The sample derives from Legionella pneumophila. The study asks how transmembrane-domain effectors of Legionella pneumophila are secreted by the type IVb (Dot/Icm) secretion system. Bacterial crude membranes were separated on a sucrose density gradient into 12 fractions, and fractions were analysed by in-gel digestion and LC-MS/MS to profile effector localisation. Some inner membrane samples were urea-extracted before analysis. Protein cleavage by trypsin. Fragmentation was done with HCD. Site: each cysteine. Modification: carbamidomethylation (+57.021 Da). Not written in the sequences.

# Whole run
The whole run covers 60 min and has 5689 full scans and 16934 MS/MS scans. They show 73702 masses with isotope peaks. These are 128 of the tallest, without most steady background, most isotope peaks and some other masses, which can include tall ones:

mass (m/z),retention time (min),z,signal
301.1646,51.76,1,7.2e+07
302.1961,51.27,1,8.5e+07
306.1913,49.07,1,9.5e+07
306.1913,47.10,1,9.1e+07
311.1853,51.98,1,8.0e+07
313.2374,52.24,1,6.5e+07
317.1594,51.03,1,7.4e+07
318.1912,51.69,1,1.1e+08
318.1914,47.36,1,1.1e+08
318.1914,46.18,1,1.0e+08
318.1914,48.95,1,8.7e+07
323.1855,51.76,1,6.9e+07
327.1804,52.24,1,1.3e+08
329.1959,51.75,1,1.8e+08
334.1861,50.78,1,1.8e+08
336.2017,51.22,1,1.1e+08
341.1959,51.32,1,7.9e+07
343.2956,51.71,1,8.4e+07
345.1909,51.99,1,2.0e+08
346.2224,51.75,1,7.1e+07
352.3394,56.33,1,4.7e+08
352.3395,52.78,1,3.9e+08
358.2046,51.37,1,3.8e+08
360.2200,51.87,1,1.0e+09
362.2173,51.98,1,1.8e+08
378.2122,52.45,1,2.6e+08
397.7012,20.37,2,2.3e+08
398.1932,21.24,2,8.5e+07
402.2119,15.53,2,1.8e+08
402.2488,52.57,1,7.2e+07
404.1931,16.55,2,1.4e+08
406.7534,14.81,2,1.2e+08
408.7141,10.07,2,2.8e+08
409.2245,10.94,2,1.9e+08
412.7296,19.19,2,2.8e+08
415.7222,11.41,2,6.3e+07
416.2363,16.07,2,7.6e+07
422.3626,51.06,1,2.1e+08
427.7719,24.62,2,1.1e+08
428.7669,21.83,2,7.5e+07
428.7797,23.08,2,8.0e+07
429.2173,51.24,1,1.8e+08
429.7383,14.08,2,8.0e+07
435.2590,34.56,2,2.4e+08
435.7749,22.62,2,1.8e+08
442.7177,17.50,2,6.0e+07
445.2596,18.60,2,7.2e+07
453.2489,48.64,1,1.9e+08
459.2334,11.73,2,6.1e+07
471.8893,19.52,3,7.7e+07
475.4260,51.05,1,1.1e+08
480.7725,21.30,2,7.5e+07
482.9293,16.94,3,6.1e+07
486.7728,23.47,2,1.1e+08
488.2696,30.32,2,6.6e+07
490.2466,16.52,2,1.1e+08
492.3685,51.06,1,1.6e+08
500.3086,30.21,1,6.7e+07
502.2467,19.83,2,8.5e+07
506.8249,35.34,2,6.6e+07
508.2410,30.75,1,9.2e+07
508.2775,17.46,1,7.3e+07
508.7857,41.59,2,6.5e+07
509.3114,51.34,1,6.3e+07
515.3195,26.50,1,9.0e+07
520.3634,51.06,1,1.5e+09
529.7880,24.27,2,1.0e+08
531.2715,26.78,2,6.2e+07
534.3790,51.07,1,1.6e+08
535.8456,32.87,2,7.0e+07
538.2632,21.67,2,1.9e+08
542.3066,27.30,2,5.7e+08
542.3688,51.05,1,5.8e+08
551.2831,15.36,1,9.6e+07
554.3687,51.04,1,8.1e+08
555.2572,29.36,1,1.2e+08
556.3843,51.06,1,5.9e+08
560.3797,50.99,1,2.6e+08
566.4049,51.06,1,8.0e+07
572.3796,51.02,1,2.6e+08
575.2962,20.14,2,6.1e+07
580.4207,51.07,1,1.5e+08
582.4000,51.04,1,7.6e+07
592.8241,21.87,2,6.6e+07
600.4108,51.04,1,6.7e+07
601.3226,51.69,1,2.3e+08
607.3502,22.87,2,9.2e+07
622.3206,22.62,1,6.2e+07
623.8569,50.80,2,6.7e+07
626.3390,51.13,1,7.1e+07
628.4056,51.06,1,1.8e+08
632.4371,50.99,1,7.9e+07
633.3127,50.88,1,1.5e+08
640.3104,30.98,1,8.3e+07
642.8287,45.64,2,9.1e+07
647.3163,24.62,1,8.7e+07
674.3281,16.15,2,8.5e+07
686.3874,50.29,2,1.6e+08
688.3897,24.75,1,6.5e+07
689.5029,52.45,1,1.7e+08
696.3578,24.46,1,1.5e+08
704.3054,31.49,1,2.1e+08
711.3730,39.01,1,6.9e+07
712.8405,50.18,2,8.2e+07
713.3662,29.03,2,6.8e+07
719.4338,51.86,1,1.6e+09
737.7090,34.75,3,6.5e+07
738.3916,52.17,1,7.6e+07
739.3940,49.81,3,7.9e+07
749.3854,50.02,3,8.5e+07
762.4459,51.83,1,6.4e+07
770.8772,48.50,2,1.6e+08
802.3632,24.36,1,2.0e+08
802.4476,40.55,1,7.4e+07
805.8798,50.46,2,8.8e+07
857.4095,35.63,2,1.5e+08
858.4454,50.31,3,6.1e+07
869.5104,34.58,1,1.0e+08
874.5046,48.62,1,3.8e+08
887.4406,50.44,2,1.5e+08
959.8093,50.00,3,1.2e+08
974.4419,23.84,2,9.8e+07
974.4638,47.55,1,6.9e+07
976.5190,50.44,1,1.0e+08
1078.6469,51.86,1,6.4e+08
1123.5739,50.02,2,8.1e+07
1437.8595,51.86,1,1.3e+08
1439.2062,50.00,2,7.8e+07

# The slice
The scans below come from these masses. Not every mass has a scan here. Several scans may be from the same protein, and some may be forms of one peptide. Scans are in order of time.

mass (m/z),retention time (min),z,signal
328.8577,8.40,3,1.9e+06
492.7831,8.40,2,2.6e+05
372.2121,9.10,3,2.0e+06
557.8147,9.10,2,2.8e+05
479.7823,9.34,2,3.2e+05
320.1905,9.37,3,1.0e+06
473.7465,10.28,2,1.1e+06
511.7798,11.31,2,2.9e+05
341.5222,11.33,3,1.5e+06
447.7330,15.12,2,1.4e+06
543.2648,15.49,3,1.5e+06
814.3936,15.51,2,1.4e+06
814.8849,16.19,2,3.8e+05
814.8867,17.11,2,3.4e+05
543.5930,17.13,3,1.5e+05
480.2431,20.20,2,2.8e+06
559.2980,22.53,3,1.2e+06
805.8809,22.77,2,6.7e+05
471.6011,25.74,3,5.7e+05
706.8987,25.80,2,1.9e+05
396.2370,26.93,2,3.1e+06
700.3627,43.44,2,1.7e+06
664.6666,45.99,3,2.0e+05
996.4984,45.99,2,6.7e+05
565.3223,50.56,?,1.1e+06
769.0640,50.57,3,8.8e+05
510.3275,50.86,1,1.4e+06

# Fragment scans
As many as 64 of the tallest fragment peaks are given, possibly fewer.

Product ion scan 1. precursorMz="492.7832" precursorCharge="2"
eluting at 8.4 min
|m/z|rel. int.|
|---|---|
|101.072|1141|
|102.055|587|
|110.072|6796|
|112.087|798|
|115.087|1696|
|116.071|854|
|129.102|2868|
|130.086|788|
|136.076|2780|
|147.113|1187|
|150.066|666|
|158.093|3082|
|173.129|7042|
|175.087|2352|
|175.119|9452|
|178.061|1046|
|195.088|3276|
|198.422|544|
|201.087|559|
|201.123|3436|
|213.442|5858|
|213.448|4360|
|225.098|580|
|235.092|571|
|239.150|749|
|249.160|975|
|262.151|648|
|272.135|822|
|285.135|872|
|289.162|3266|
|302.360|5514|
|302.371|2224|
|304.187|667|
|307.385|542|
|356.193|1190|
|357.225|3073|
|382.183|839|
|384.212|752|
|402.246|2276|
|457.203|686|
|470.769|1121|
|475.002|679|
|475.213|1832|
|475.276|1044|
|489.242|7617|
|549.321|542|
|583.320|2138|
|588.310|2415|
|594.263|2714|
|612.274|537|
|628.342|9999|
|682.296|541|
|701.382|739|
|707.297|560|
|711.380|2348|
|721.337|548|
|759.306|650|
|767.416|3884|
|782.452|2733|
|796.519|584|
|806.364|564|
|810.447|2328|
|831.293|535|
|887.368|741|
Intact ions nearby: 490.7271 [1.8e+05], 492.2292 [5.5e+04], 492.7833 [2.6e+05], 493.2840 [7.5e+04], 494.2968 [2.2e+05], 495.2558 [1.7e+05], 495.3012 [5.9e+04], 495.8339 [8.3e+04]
Matched peaks: 101.072 -> immonium Q; 102.055 -> immonium E; 112.087 -> immonium R-NH3; 158.093 -> y1-NH3; 173.129 -> a2; 175.119 -> y1; 201.123 -> b2; 356.193 -> b6++; 357.225 -> b3; 384.212 -> y6-NH3++; 402.246 -> y3; 583.320 -> b5; 628.342 -> y5; 711.380 -> b6; 767.416 -> y6-NH3; 782.452 -> a7; 810.447 -> b7
Proposed peptides: {"TVRPEQVR": "95%"}
From: TolA colicin import membrane protein (tolA, Q5ZV68)

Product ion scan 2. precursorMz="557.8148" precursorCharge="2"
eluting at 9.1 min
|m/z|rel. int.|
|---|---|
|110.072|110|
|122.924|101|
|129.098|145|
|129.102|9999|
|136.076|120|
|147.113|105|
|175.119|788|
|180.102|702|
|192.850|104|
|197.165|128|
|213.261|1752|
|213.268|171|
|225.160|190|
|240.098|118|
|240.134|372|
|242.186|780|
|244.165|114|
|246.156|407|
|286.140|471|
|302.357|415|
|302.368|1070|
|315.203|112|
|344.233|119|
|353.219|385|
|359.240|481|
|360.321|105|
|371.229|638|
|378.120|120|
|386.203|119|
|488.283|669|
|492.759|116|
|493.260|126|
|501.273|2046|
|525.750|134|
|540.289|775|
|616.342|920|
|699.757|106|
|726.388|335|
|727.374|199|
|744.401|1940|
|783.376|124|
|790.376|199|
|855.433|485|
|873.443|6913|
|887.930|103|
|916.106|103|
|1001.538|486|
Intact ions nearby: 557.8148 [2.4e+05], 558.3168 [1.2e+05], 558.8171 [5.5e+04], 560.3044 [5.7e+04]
Matched peaks: 175.119 -> y1; 225.160 -> b2-NH3; 242.186 -> b2; 246.156 -> y2; 353.219 -> b3-H2O; 359.240 -> y3; 371.229 -> b3; 386.203 -> internal-KEQ; 488.283 -> y4; 492.759 -> y8-NH3++; 493.260 -> y8-NH3++ M+1; 501.273 -> y8++; 616.342 -> y5; 726.388 -> y6-H2O; 727.374 -> y6-NH3; 744.401 -> y6; 855.433 -> y7-H2O; 873.443 -> y7; 1001.538 -> y8
Proposed peptides: {"IKEQQEIAR": "99%"}
From: TolA colicin import membrane protein (tolA, Q5ZV68)

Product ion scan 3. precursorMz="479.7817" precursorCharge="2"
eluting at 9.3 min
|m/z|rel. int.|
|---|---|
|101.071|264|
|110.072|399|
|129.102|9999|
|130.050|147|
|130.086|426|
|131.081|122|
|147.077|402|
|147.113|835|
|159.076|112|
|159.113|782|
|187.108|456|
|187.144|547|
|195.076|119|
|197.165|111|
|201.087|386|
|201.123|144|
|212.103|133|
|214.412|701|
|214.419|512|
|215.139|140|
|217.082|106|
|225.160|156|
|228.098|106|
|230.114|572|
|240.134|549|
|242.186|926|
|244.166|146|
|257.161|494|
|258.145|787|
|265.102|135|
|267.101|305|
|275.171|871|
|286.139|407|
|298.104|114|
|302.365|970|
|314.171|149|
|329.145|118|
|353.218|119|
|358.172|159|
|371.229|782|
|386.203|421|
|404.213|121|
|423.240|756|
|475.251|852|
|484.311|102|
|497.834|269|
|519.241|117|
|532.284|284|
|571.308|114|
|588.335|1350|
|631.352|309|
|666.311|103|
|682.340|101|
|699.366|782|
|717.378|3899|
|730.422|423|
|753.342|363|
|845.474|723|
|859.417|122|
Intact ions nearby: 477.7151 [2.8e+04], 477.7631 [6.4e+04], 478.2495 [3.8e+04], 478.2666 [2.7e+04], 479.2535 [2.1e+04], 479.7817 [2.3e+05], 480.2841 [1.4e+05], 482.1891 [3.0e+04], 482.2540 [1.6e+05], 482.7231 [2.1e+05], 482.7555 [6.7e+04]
Matched peaks: 101.071 -> immonium Q; 129.102 -> y1-H2O; 130.086 -> y1-NH3; 147.113 -> y1; 225.160 -> b2-NH3; 242.186 -> b2; 257.161 -> y2-H2O; 258.145 -> y2-NH3; 275.171 -> y2; 314.171 -> internal-ELA; 329.145 -> internal-AEQ; 353.218 -> b3-H2O; 371.229 -> b3; 386.203 -> y3-H2O; 404.213 -> y3; 423.240 -> y7++; 475.251 -> y4; 484.311 -> b4; 571.308 -> y5-NH3; 588.335 -> y5; 699.366 -> y6-H2O; 717.378 -> y6; 845.474 -> y7
Proposed peptides: {"LKELAEQK": "99%"}
From: TolA colicin import membrane protein (tolA, Q5ZV68)

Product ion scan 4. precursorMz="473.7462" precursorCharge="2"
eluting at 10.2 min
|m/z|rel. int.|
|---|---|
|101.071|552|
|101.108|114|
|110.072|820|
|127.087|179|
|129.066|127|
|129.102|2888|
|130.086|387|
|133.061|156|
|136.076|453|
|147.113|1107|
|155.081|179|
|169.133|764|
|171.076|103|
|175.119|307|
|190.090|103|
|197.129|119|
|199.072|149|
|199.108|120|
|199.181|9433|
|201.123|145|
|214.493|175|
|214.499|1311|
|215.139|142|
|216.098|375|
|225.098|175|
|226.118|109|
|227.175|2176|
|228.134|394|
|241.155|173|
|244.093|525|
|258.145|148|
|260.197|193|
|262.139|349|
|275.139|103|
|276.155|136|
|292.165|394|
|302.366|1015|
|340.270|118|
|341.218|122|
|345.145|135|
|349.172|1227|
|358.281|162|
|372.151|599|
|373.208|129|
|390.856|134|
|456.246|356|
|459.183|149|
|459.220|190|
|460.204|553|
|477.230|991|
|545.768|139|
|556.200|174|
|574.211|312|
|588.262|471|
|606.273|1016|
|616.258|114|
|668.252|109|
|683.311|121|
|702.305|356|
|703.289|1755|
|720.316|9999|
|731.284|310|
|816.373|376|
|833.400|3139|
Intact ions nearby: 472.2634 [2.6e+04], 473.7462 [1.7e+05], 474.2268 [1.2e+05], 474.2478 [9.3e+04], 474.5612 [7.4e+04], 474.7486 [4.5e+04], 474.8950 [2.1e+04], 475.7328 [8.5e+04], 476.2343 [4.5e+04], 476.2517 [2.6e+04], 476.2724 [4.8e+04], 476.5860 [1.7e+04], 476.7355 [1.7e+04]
Matched peaks: 101.071 -> immonium Q; 101.108 -> immonium K; 129.102 -> y1-H2O; 130.086 -> y1-NH3; 147.113 -> y1; 199.181 -> a2; 216.098 -> internal-QS; 227.175 -> b2; 228.134 -> internal-LN; 244.093 -> internal-NE; 262.139 -> y2; 341.218 -> b3; 349.172 -> y3; 372.151 -> internal-NEQ; 459.183 -> internal-NEQS; 459.220 -> y4-H2O; 460.204 -> y4-NH3; 477.230 -> y4; 588.262 -> y5-H2O; 606.273 -> y5; 702.305 -> y6-H2O; 703.289 -> y6-NH3; 720.316 -> y6; 816.373 -> y7-NH3; 833.400 -> y7
Proposed peptides: {"LLNEQSDK": "99%"}
From: Lipopolysaccharide assembly protein B (lapB, A0AAN5PF31)

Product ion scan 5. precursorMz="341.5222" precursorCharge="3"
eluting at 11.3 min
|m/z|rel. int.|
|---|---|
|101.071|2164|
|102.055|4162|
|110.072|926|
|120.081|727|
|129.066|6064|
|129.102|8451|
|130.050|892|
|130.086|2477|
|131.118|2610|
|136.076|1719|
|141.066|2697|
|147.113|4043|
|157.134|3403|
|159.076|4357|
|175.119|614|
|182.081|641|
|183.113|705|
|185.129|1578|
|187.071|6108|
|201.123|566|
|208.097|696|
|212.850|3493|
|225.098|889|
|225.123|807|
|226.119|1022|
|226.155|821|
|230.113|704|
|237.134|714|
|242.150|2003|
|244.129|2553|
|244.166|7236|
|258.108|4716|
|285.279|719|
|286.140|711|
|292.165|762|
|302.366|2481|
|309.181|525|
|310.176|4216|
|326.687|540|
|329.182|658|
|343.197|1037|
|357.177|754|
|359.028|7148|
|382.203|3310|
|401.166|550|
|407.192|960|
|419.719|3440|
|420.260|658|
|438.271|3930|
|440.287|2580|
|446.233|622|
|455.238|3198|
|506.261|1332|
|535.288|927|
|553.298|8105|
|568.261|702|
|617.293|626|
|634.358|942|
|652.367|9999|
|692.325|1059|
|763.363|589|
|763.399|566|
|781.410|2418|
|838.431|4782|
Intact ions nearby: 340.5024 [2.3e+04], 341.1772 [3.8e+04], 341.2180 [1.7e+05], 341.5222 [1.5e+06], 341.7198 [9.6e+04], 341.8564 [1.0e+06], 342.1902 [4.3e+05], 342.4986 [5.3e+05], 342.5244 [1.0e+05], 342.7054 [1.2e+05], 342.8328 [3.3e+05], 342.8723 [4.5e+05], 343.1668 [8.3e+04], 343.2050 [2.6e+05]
Matched peaks: 101.071 -> internal-AG-CO; 102.055 -> immonium E; 129.066 -> internal-AG; 129.102 -> y1-H2O; 130.086 -> y1-NH3; 136.076 -> immonium Y; 147.113 -> y1; 157.134 -> a2; 159.076 -> internal-GE-CO; 185.129 -> b2; 187.071 -> internal-GE; 242.150 -> b3; 244.129 -> internal-DK; 258.108 -> internal-AGE; 286.140 -> internal-GEV; 292.165 -> y2-H2O; 310.176 -> y2; 326.687 -> y5++; 343.197 -> internal-VDK; 357.177 -> internal-AGEV; 382.203 -> y6-H2O++; 401.166 -> internal-GEVD; 407.192 -> internal-DKY; 419.719 -> y7++; 420.260 -> y3-H2O; 438.271 -> y3; 446.233 -> y8-H2O++; 455.238 -> y8++; 506.261 -> internal-VDKY; 535.288 -> y4-H2O; 553.298 -> y4; 634.358 -> y5-H2O; 652.367 -> y5; 763.399 -> y6-H2O; 781.410 -> y6; 838.431 -> y7
Proposed peptides: {"IAGEVDKYK": "99%"}
From: TolA colicin import membrane protein (tolA, Q5ZV68)

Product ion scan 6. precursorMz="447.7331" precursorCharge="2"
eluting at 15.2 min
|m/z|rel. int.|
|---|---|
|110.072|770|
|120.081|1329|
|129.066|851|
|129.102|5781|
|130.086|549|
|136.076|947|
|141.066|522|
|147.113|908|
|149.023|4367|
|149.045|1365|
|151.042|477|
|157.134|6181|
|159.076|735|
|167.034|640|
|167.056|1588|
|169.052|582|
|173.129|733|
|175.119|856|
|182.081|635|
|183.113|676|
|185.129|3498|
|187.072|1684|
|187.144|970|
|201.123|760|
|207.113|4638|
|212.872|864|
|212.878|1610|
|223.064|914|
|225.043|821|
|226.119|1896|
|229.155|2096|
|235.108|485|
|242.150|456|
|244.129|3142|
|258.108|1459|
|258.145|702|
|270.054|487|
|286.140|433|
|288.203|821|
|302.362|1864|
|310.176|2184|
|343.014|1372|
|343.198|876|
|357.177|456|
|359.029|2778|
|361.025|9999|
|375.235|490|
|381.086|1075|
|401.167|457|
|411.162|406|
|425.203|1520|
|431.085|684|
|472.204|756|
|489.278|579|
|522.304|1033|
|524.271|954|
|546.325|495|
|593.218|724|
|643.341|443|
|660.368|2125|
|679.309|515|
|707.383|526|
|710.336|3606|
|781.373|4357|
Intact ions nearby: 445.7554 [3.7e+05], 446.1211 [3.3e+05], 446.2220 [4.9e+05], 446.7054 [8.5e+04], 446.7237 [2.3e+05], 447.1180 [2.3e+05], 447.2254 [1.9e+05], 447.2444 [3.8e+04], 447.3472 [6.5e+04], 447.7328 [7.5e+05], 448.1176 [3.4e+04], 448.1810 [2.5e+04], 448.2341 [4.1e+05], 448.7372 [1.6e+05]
Against scan 5, this peptide measures about 128.09 Da lighter. Recurring here: scan 5's b2 and b3. Moved by the same mass: that scan's y2 to 182.081 (y1 here), y3 to 310.176 (y2 here), y4 to 425.203 (y3 here), y5 to 524.271 (y4 here), y7 to 710.336 (y6 here).
Matched peaks: 136.076 -> immonium Y; 157.134 -> a2; 182.081 -> y1; 185.129 -> b2; 242.150 -> b3; 258.108 -> internal-AGE; 286.140 -> internal-GEV; 310.176 -> y2; 343.198 -> internal-VDK; 357.177 -> internal-AGEV; 401.167 -> internal-GEVD; 425.203 -> y3; 524.271 -> y4; 710.336 -> y6; 781.373 -> y7
Proposed peptides: {"IAGEVDKY": "99%"}
From: TolA colicin import membrane protein (tolA, Q5ZV68)

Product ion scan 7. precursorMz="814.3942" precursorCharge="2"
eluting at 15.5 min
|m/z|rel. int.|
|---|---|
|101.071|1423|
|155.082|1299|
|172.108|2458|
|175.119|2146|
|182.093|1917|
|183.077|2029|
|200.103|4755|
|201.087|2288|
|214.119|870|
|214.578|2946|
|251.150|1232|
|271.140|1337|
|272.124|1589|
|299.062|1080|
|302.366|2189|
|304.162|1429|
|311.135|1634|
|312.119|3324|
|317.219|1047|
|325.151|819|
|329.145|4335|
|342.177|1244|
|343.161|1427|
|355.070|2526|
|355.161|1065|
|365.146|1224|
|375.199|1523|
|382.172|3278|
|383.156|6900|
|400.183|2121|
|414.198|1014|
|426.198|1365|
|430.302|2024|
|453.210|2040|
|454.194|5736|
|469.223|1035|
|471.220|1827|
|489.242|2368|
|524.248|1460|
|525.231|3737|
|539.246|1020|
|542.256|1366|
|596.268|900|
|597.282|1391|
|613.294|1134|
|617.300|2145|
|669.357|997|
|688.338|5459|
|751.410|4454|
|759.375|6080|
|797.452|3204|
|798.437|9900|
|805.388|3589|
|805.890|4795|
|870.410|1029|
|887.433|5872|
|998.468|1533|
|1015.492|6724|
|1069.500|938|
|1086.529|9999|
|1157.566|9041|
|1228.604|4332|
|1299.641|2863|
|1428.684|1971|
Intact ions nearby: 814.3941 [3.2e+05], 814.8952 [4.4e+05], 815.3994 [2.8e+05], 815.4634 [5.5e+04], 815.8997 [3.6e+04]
Matched peaks: 101.071 -> a1; 172.108 -> a2; 175.119 -> y1; 182.093 -> b2-H2O; 183.077 -> b2-NH3; 200.103 -> b2; 201.087 -> internal-AE; 214.119 -> internal-AAA; 271.140 -> internal-AAQ; 272.124 -> internal-AEA; 304.162 -> y2; 311.135 -> b3-H2O; 312.119 -> b3-NH3; 329.145 -> b3; 342.177 -> internal-AAAQ; 343.161 -> internal-AEAA; 375.199 -> y3; 382.172 -> b4-H2O; 383.156 -> b4-NH3; 400.183 -> b4; 453.210 -> b5-H2O; 454.194 -> b5-NH3; 471.220 -> b5; 489.242 -> y4; 524.248 -> b6-H2O; 525.231 -> b6-NH3; 542.256 -> b6; 596.268 -> b7-NH3; 613.294 -> b7; 617.300 -> y5; 688.338 -> y6; 759.375 -> y7; 805.388 -> precursor-H2O++; 805.890 -> precursor-H2O++ M+1; 870.410 -> y8-NH3; 887.433 -> y8; 998.468 -> y9-NH3; 1015.492 -> y9; 1069.500 -> y10-NH3; 1086.529 -> y10; 1157.566 -> y11; 1228.604 -> y12; 1299.641 -> y13; 1428.684 -> y14
Proposed peptides: {"QAEAAAAQQAAQNAER": "99%"}
From: TolA colicin import membrane protein (tolA, Q5ZV68)

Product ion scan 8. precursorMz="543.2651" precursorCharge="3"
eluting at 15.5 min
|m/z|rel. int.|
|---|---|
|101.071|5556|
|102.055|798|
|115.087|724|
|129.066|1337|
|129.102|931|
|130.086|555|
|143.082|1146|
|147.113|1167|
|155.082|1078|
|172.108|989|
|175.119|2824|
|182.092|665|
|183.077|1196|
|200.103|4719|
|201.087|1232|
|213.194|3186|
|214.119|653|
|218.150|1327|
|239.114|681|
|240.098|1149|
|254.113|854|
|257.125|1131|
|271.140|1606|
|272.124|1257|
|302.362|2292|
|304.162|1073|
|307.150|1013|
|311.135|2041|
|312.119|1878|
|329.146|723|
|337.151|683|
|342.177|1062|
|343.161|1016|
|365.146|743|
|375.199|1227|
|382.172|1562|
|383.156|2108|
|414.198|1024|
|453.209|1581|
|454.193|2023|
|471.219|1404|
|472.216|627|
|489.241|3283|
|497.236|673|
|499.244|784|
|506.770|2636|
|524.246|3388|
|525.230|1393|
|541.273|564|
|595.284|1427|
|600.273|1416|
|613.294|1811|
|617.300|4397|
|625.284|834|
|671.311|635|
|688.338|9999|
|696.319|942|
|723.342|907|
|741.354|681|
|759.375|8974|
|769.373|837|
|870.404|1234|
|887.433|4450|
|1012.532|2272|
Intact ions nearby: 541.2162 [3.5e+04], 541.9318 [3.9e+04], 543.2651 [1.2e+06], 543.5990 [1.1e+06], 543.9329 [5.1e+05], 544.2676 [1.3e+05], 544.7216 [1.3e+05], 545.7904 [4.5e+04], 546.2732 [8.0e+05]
Same neutral mass as scan 7, at another charge and at about the same time. Recurring here: scan 7's y1, y2, y3, y4, y5, y6, y7 and y8.
Matched peaks: 101.071 -> a1; 102.055 -> immonium E; 115.087 -> internal-AA-CO; 143.082 -> internal-AA; 172.108 -> a2; 175.119 -> y1; 182.092 -> b2-H2O; 183.077 -> b2-NH3; 200.103 -> b2; 201.087 -> internal-AE; 214.119 -> internal-AAA; 254.113 -> internal-AEA-H2O; 257.125 -> internal-QQ; 271.140 -> internal-AAQ; 272.124 -> internal-AEA; 304.162 -> y2; 311.135 -> b3-H2O; 312.119 -> b3-NH3; 329.146 -> b3; 342.177 -> internal-AAAQ; 343.161 -> internal-AEAA; 375.199 -> y3; 382.172 -> b4-H2O; 383.156 -> b4-NH3; 453.209 -> b5-H2O; 454.193 -> b5-NH3; 471.219 -> b5; 472.216 -> y4-NH3; 489.241 -> y4; 499.244 -> y9-H2O++; 524.246 -> b6-H2O; 525.230 -> b6-NH3; 595.284 -> b7-H2O; 600.273 -> y5-NH3; 613.294 -> b7; 617.300 -> y5; 671.311 -> y6-NH3; 688.338 -> y6; 723.342 -> b8-H2O; 741.354 -> b8; 759.375 -> y7; 870.404 -> y8-NH3; 887.433 -> y8
Proposed peptides: {"QAEAAAAQQAAQNAER": "99%"}
From: TolA colicin import membrane protein (tolA, Q5ZV68)

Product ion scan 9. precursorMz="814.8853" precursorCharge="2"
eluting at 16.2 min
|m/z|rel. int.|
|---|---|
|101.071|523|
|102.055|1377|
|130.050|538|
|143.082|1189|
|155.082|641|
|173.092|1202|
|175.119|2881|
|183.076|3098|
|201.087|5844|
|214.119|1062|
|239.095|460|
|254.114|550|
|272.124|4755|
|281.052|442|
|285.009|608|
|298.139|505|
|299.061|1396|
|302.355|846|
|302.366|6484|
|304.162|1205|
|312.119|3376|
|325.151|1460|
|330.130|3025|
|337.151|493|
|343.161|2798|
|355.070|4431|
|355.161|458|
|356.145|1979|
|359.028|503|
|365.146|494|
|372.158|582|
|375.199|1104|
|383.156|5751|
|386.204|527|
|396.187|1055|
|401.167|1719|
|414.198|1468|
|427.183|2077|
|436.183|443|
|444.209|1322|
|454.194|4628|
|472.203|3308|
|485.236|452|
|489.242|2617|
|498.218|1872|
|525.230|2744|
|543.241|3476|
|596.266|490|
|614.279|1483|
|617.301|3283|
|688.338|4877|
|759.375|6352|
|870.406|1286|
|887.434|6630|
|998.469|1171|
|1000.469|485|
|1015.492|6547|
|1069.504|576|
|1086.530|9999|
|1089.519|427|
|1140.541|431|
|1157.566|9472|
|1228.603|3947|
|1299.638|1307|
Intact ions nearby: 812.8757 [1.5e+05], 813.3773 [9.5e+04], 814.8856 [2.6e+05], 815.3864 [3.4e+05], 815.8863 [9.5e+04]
Relative to scan 7, this peptide measures about 0.98 Da heavier. Recurring here: scan 7's y6, y7, y8, y9, y10, y11, y12 and y13. Shifted by that mass: scan 7's b2 to 201.087, b3 to 330.130, b4 to 401.167, b5 to 472.203, b6 to 543.241.
Matched peaks: 101.071 -> immonium Q; 102.055 -> a1; 143.082 -> internal-AA; 173.092 -> a2; 175.119 -> y1; 183.076 -> b2-H2O; 201.087 -> b2; 214.119 -> internal-AAA; 254.114 -> internal-AEA-H2O; 272.124 -> internal-AEA; 304.162 -> y2; 312.119 -> b3-H2O; 330.130 -> b3; 343.161 -> internal-AEAA; 375.199 -> y3; 383.156 -> b4-H2O; 401.167 -> b4; 444.209 -> a5; 454.194 -> b5-H2O; 472.203 -> b5; 489.242 -> y4; 525.230 -> b6-H2O; 543.241 -> b6; 596.266 -> b7-H2O; 614.279 -> b7; 617.301 -> y5; 688.338 -> y6; 759.375 -> y7; 887.434 -> y8; 998.469 -> y9-NH3; 1015.492 -> y9; 1069.504 -> y10-NH3; 1086.530 -> y10; 1157.566 -> y11; 1228.603 -> y12; 1299.638 -> y13
Proposed peptides: {"Q[Deamidated]AEAAAAQQAAQNAER": "99%"}
From: TolA colicin import membrane protein (tolA, Q5ZV68)

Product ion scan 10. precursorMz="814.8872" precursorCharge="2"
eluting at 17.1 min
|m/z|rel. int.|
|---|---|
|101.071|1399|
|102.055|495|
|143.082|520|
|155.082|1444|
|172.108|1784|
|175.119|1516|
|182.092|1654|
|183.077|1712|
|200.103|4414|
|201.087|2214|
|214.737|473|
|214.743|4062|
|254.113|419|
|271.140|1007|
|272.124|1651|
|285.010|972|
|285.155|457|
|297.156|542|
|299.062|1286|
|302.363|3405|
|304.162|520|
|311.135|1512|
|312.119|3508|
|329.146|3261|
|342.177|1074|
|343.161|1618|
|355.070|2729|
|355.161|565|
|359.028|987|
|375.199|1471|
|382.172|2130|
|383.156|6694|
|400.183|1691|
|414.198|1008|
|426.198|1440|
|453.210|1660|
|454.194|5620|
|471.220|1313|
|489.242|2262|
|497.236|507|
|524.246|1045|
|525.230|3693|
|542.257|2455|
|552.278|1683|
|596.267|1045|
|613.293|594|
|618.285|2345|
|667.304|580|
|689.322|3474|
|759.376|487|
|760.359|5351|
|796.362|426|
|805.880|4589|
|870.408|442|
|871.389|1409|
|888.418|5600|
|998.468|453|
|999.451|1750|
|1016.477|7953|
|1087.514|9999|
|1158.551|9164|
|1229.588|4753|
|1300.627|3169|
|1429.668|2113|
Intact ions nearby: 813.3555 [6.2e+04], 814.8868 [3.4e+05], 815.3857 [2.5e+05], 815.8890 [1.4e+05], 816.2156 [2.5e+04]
Same precursor as scan 9. A modification may sit on another residue here, which would move the fragments between the two sites. The peaks in common include scan 9's y1, y2, y3 and y4.
Matched peaks: 101.071 -> a1; 102.055 -> immonium E; 143.082 -> internal-AA; 172.108 -> a2; 175.119 -> y1; 182.092 -> b2-H2O; 183.077 -> b2-NH3; 200.103 -> b2; 201.087 -> internal-AE; 254.113 -> internal-AEA-H2O; 271.140 -> internal-AAQ; 272.124 -> internal-AEA; 285.155 -> internal-AAAA; 304.162 -> y2; 311.135 -> b3-H2O; 312.119 -> b3-NH3; 329.146 -> b3; 342.177 -> internal-AAAQ; 343.161 -> internal-AEAA; 375.199 -> y3; 382.172 -> b4-H2O; 383.156 -> b4-NH3; 400.183 -> b4; 453.210 -> b5-H2O; 454.194 -> b5-NH3; 471.220 -> b5; 489.242 -> y4; 524.246 -> b6-H2O; 525.230 -> b6-NH3; 542.257 -> b6; 596.267 -> b7-NH3; 613.293 -> b7; 618.285 -> y5; 689.322 -> y6; 760.359 -> y7; 805.880 -> precursor-H2O++; 870.408 -> y8-H2O; 871.389 -> y8-NH3; 888.418 -> y8; 998.468 -> y9-H2O; 999.451 -> y9-NH3; 1016.477 -> y9; 1087.514 -> y10; 1158.551 -> y11; 1229.588 -> y12; 1300.627 -> y13; 1429.668 -> y14
Proposed peptides: {"QAEAAAAQQAAQ[Deamidated]NAER": "95%"}
From: TolA colicin import membrane protein (tolA, Q5ZV68)

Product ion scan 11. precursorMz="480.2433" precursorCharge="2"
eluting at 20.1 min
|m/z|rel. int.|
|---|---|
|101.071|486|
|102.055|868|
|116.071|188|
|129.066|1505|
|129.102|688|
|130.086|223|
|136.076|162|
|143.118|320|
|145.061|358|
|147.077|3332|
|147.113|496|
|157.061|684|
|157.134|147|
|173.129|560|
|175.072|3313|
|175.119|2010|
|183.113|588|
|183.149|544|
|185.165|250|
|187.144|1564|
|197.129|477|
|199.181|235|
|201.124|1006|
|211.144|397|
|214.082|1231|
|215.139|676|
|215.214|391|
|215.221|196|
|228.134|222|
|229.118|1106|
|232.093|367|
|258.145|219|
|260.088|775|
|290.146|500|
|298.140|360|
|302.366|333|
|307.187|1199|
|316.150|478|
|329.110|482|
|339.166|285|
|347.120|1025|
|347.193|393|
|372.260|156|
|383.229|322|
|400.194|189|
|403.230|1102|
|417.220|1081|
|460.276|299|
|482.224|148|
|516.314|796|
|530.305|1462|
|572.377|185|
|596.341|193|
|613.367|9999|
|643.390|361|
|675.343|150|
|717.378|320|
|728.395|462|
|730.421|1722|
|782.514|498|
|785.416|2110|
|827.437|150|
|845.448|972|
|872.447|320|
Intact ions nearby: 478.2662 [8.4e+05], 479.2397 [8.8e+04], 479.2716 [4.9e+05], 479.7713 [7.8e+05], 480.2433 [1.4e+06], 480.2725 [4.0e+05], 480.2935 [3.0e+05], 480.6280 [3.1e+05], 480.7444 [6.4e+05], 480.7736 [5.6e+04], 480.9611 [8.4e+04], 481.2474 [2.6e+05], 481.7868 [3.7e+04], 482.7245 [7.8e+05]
Matched peaks: 145.061 -> internal-SG; 147.077 -> a2; 157.061 -> b2-H2O; 175.072 -> b2; 175.119 -> y1; 183.149 -> internal-PL-CO; 211.144 -> internal-PL; 214.082 -> b3-H2O; 232.093 -> b3; 260.088 -> internal-SGD; 290.146 -> y2; 307.187 -> y5++; 329.110 -> b4-H2O; 347.120 -> b4; 403.230 -> y3; 516.314 -> y4; 596.341 -> y5-NH3; 613.367 -> y5; 728.395 -> y6; 785.416 -> y7; 872.447 -> y8
Proposed peptides: {"SSGDPLLDR": "99%"}
From: TolA colicin import membrane protein (tolA, Q5ZV68)
Further peaks fit a co-eluting peptide: LDSLINQR (2+), giving 229.118 -> b2; 316.150 -> b3; 417.220 -> y3; 530.305 -> y4; 643.390 -> y5; 730.421 -> y6; 845.448 -> y7

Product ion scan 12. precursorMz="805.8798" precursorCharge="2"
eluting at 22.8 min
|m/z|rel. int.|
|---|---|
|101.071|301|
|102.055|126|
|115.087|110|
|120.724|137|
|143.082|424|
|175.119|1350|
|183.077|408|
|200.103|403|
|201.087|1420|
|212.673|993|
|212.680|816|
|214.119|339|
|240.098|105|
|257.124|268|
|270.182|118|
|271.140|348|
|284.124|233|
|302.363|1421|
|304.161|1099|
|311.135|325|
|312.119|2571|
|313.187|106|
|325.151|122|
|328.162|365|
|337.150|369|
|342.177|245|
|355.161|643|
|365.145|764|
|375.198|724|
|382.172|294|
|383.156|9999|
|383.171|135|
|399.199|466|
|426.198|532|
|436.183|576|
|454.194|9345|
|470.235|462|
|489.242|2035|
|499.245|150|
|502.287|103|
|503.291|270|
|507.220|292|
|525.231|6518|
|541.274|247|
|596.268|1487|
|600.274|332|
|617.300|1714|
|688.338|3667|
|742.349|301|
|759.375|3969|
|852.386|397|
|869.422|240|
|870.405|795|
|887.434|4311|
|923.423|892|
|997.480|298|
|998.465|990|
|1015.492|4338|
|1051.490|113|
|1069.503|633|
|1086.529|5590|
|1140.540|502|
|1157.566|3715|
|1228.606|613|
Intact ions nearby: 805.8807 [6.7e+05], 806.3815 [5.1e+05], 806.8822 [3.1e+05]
Relative to scan 8, this peptide measures about 17.03 Da lighter. Shared peaks include scan 8's y1, y2, y3, y4, y5, y6, y7 and y8. Shifted by that mass: scan 8's b2 to 183.077, b3 to 312.119, b5 to 454.194, b7 to 596.268.
Matched peaks: 101.071 -> immonium Q; 102.055 -> immonium E; 115.087 -> internal-AA-CO; 143.082 -> internal-AA; 175.119 -> y1; 183.077 -> b2; 200.103 -> internal-AQ; 201.087 -> internal-AE; 214.119 -> internal-AAA; 257.124 -> internal-QQ; 271.140 -> internal-AAQ; 284.124 -> a3; 304.161 -> y2; 312.119 -> b3; 328.162 -> internal-AQQ; 342.177 -> internal-AAAQ; 355.161 -> a4; 365.145 -> b4-H2O; 375.198 -> y3; 383.156 -> b4; 399.199 -> internal-AAQQ; 426.198 -> a5; 436.183 -> b5-H2O; 454.194 -> b5; 489.242 -> y4; 499.245 -> y9-H2O++; 507.220 -> b6-H2O; 525.231 -> b6; 596.268 -> b7; 600.274 -> y5-NH3; 617.300 -> y5; 688.338 -> y6; 742.349 -> y7-NH3; 759.375 -> y7; 852.386 -> b9; 869.422 -> y8-H2O; 870.405 -> y8-NH3; 887.434 -> y8; 923.423 -> b10; 997.480 -> y9-H2O; 998.465 -> y9-NH3; 1015.492 -> y9; 1069.503 -> y10-NH3; 1086.529 -> y10; 1140.540 -> y11-NH3; 1157.566 -> y11; 1228.606 -> y12
Proposed peptides: {"[Gln->pyro-Glu]-QAEAAAAQQAAQNAER": "99%"}
From: TolA colicin import membrane protein (tolA, Q5ZV68)

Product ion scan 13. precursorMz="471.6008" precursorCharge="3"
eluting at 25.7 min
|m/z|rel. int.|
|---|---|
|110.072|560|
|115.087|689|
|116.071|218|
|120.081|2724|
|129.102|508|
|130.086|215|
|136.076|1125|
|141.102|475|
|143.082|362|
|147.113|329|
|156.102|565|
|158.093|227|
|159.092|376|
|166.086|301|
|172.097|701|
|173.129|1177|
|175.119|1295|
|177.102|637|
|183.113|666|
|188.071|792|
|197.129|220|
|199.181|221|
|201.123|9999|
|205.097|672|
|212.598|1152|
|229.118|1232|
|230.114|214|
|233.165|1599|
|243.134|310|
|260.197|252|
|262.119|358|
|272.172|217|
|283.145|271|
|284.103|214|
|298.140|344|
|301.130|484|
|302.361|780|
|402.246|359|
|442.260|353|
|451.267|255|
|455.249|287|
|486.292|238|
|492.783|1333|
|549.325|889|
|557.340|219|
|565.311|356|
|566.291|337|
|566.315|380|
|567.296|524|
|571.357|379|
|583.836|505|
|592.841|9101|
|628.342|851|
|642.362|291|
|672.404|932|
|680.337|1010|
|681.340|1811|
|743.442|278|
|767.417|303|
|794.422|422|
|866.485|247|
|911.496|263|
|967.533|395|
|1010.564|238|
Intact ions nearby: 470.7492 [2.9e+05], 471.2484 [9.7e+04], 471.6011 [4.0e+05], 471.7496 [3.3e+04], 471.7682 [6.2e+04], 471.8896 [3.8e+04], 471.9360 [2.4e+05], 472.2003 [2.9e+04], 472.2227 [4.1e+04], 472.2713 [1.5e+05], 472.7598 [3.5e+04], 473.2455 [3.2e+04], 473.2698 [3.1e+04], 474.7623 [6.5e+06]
Compared with scan 1, the neutral mass is about 428.23 Da heavier. Shared peaks include that scan's y1, y3 and y5.
Matched peaks: 158.093 -> y1-NH3; 175.119 -> y1; 201.123 -> a2; 229.118 -> b2; 298.140 -> b3-H2O; 402.246 -> y3; 442.260 -> y7++; 492.783 -> y8++; 549.325 -> y9++; 583.836 -> y10-H2O++; 592.841 -> y10++; 628.342 -> y5; 767.417 -> y6-NH3; 866.485 -> y7-NH3; 967.533 -> y8-NH3
Proposed peptides: {"DISLTVRPEQVR": "99%"}
From: TolA colicin import membrane protein (tolA, Q5ZV68)

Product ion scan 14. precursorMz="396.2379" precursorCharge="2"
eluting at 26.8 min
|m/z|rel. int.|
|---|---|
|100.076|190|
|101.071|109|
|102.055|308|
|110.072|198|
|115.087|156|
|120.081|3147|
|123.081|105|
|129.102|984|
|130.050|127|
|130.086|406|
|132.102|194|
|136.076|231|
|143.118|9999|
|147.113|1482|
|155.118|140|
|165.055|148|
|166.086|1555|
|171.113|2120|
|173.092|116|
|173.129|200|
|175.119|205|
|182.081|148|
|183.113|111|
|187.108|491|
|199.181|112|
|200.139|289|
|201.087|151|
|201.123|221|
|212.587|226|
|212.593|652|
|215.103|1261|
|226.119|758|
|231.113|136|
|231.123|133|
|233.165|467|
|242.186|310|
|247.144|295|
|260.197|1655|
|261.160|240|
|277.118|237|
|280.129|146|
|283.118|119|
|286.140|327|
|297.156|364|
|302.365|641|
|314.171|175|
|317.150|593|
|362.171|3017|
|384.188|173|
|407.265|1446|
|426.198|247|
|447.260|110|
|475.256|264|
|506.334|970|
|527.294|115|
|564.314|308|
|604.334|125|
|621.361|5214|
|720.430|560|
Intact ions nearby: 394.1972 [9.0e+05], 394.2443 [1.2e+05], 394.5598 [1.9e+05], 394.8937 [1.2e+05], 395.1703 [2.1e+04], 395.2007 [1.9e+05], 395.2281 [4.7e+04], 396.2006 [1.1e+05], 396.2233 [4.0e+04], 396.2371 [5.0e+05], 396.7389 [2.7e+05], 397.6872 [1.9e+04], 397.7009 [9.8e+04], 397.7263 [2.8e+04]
Matched peaks: 120.081 -> immonium F; 129.102 -> y1-H2O; 130.086 -> y1-NH3; 143.118 -> a2; 147.113 -> y1; 171.113 -> b2; 187.108 -> internal-VD-CO; 215.103 -> internal-VD; 233.165 -> internal-FI-CO; 242.186 -> y2-H2O; 247.144 -> internal-VF; 260.197 -> y2; 261.160 -> internal-FI; 286.140 -> b3; 314.171 -> internal-VDV; 362.171 -> internal-DVF; 407.265 -> y3; 475.256 -> internal-DVFI; 506.334 -> y4; 604.334 -> y5-NH3; 621.361 -> y5; 720.430 -> y6
Proposed peptides: {"AVDVFIK": "99%"}
From: Lipopolysaccharide assembly protein B (lapB, A0AAN5PF31)

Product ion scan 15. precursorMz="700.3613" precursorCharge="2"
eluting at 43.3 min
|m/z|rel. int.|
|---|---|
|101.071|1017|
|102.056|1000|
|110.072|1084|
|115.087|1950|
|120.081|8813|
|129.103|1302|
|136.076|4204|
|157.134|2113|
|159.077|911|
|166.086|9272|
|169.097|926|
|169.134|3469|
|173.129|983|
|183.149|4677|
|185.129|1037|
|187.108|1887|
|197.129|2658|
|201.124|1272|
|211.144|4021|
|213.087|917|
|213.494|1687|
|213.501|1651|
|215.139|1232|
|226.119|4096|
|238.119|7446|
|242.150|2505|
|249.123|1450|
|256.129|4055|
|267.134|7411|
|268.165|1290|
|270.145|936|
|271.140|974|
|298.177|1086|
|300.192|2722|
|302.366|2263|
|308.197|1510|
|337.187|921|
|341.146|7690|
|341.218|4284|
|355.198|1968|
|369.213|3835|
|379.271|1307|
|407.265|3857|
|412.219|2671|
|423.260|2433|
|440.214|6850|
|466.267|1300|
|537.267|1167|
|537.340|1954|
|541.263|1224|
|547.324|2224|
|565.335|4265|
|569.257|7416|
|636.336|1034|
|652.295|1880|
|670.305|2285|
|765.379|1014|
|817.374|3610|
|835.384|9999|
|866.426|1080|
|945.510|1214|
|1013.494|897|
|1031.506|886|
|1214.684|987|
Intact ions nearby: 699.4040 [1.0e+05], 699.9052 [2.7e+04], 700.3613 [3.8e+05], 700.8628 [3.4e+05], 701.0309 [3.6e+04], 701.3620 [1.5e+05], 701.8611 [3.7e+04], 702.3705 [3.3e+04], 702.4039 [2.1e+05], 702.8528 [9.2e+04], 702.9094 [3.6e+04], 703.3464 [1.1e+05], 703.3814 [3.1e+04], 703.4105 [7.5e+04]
Matched peaks: 101.071 -> immonium Q; 102.056 -> immonium E; 120.081 -> immonium F; 159.077 -> b2; 166.086 -> y1; 238.119 -> b3-H2O; 249.123 -> y2-H2O; 256.129 -> b3; 267.134 -> y2; 298.177 -> internal-SPL; 308.197 -> internal-PLP; 341.146 -> internal-PQD; 341.218 -> a4; 369.213 -> b4; 407.265 -> internal-PLPV; 440.214 -> internal-VPQD; 466.267 -> b5; 537.267 -> internal-PVPQD; 537.340 -> a6; 547.324 -> b6-H2O; 565.335 -> b6; 569.257 -> internal-PQDVE; 636.336 -> internal-PVPQDV; 670.305 -> internal-PQDVET; 817.374 -> y7-H2O; 835.384 -> y7; 1013.494 -> y9-H2O; 1031.506 -> y9
Proposed peptides: {"ASPLPVPQDVETF": "99%"}
From: TolA colicin import membrane protein (tolA, Q5ZV68)

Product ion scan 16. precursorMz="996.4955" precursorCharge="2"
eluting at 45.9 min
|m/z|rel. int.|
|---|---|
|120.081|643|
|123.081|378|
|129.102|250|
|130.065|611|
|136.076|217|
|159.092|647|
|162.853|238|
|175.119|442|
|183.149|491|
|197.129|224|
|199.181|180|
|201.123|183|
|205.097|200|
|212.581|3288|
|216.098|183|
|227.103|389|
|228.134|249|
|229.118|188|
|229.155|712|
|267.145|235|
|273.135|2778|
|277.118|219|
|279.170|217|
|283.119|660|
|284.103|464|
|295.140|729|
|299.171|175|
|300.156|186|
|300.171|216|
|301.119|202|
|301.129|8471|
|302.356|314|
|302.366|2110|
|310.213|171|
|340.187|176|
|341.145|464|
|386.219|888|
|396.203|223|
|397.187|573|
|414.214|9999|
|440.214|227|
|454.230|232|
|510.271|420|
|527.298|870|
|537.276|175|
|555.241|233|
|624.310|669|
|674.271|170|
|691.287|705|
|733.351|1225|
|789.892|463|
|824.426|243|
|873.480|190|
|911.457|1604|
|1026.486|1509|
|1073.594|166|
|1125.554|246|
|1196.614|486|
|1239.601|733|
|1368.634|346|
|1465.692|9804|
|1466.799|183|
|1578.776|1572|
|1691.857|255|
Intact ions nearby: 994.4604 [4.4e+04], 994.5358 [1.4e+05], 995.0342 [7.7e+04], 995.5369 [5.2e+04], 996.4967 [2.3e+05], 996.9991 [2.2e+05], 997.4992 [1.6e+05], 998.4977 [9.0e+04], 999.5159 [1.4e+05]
Matched peaks: 120.081 -> immonium F; 159.092 -> immonium W; 175.119 -> y1; 201.123 -> internal-SL; 216.098 -> internal-SQ; 227.103 -> internal-PE; 273.135 -> a2; 283.119 -> b2-H2O; 284.103 -> b2-NH3; 300.171 -> internal-WI; 301.129 -> b2; 340.187 -> internal-LPE; 341.145 -> internal-PEN; 386.219 -> a3; 396.203 -> b3-H2O; 397.187 -> b3-NH3; 414.214 -> b3; 440.214 -> internal-PENV; 454.230 -> internal-LPEN; 510.271 -> b4-NH3; 527.298 -> b4; 537.276 -> y4; 555.241 -> internal-PENVD; 624.310 -> y5; 733.351 -> y13++; 789.892 -> y14++; 824.426 -> y7; 911.457 -> y8; 1026.486 -> y9; 1125.554 -> y10; 1239.601 -> y11; 1368.634 -> y12; 1465.692 -> y13; 1578.776 -> y14; 1691.857 -> y15
Proposed peptides: {"NWILPENVDSSLSSQFR": "99%"}
From: TolA colicin import membrane protein (tolA, Q5ZV68)

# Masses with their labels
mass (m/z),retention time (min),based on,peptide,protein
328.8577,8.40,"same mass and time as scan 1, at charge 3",TVRPEQVR,tolA
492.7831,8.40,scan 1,TVRPEQVR,tolA
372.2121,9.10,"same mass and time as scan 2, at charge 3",IKEQQEIAR,tolA
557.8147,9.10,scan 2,IKEQQEIAR,tolA
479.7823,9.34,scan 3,LKELAEQK,tolA
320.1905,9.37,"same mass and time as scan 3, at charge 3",LKELAEQK,tolA
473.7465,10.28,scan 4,LLNEQSDK,lapB
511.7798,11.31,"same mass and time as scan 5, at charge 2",IAGEVDKYK,tolA
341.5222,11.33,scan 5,IAGEVDKYK,tolA
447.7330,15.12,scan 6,IAGEVDKY,tolA
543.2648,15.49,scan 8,QAEAAAAQQAAQNAER,tolA
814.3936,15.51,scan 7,QAEAAAAQQAAQNAER,tolA
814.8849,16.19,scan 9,Q[Deamidated]AEAAAAQQAAQNAER,tolA
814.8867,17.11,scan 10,QAEAAAAQQAAQ[Deamidated]NAER,tolA
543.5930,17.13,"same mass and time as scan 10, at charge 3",QAEAAAAQQAAQ[Deamidated]NAER,tolA
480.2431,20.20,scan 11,SSGDPLLDR,tolA
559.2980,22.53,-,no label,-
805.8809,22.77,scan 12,[Gln->pyro-Glu]-QAEAAAAQQAAQNAER,tolA
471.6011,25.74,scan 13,DISLTVRPEQVR,tolA
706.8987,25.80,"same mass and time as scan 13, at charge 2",DISLTVRPEQVR,tolA
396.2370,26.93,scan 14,AVDVFIK,lapB
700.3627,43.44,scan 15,ASPLPVPQDVETF,tolA
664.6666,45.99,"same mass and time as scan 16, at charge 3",NWILPENVDSSLSSQFR,tolA
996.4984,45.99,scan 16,NWILPENVDSSLSSQFR,tolA
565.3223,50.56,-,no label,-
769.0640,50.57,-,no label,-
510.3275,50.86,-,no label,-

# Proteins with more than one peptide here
- Scans 1, 2, 3, 5, 6, 7, 8, 9, 10, 11, 12, 13, 15 and 16: 10 peptides of TolA colicin import membrane protein (tolA, Q5ZV68). These scans cover residues 104-112, 135-142, 216-231, 235-243, 253-269, 286-294, 303-315 and 320-331 of its 332 residues.
- Scans 4 and 14: 2 peptides of Lipopolysaccharide assembly protein B (lapB, A0AAN5PF31). These scans cover residues 46-60 of its 389 residues.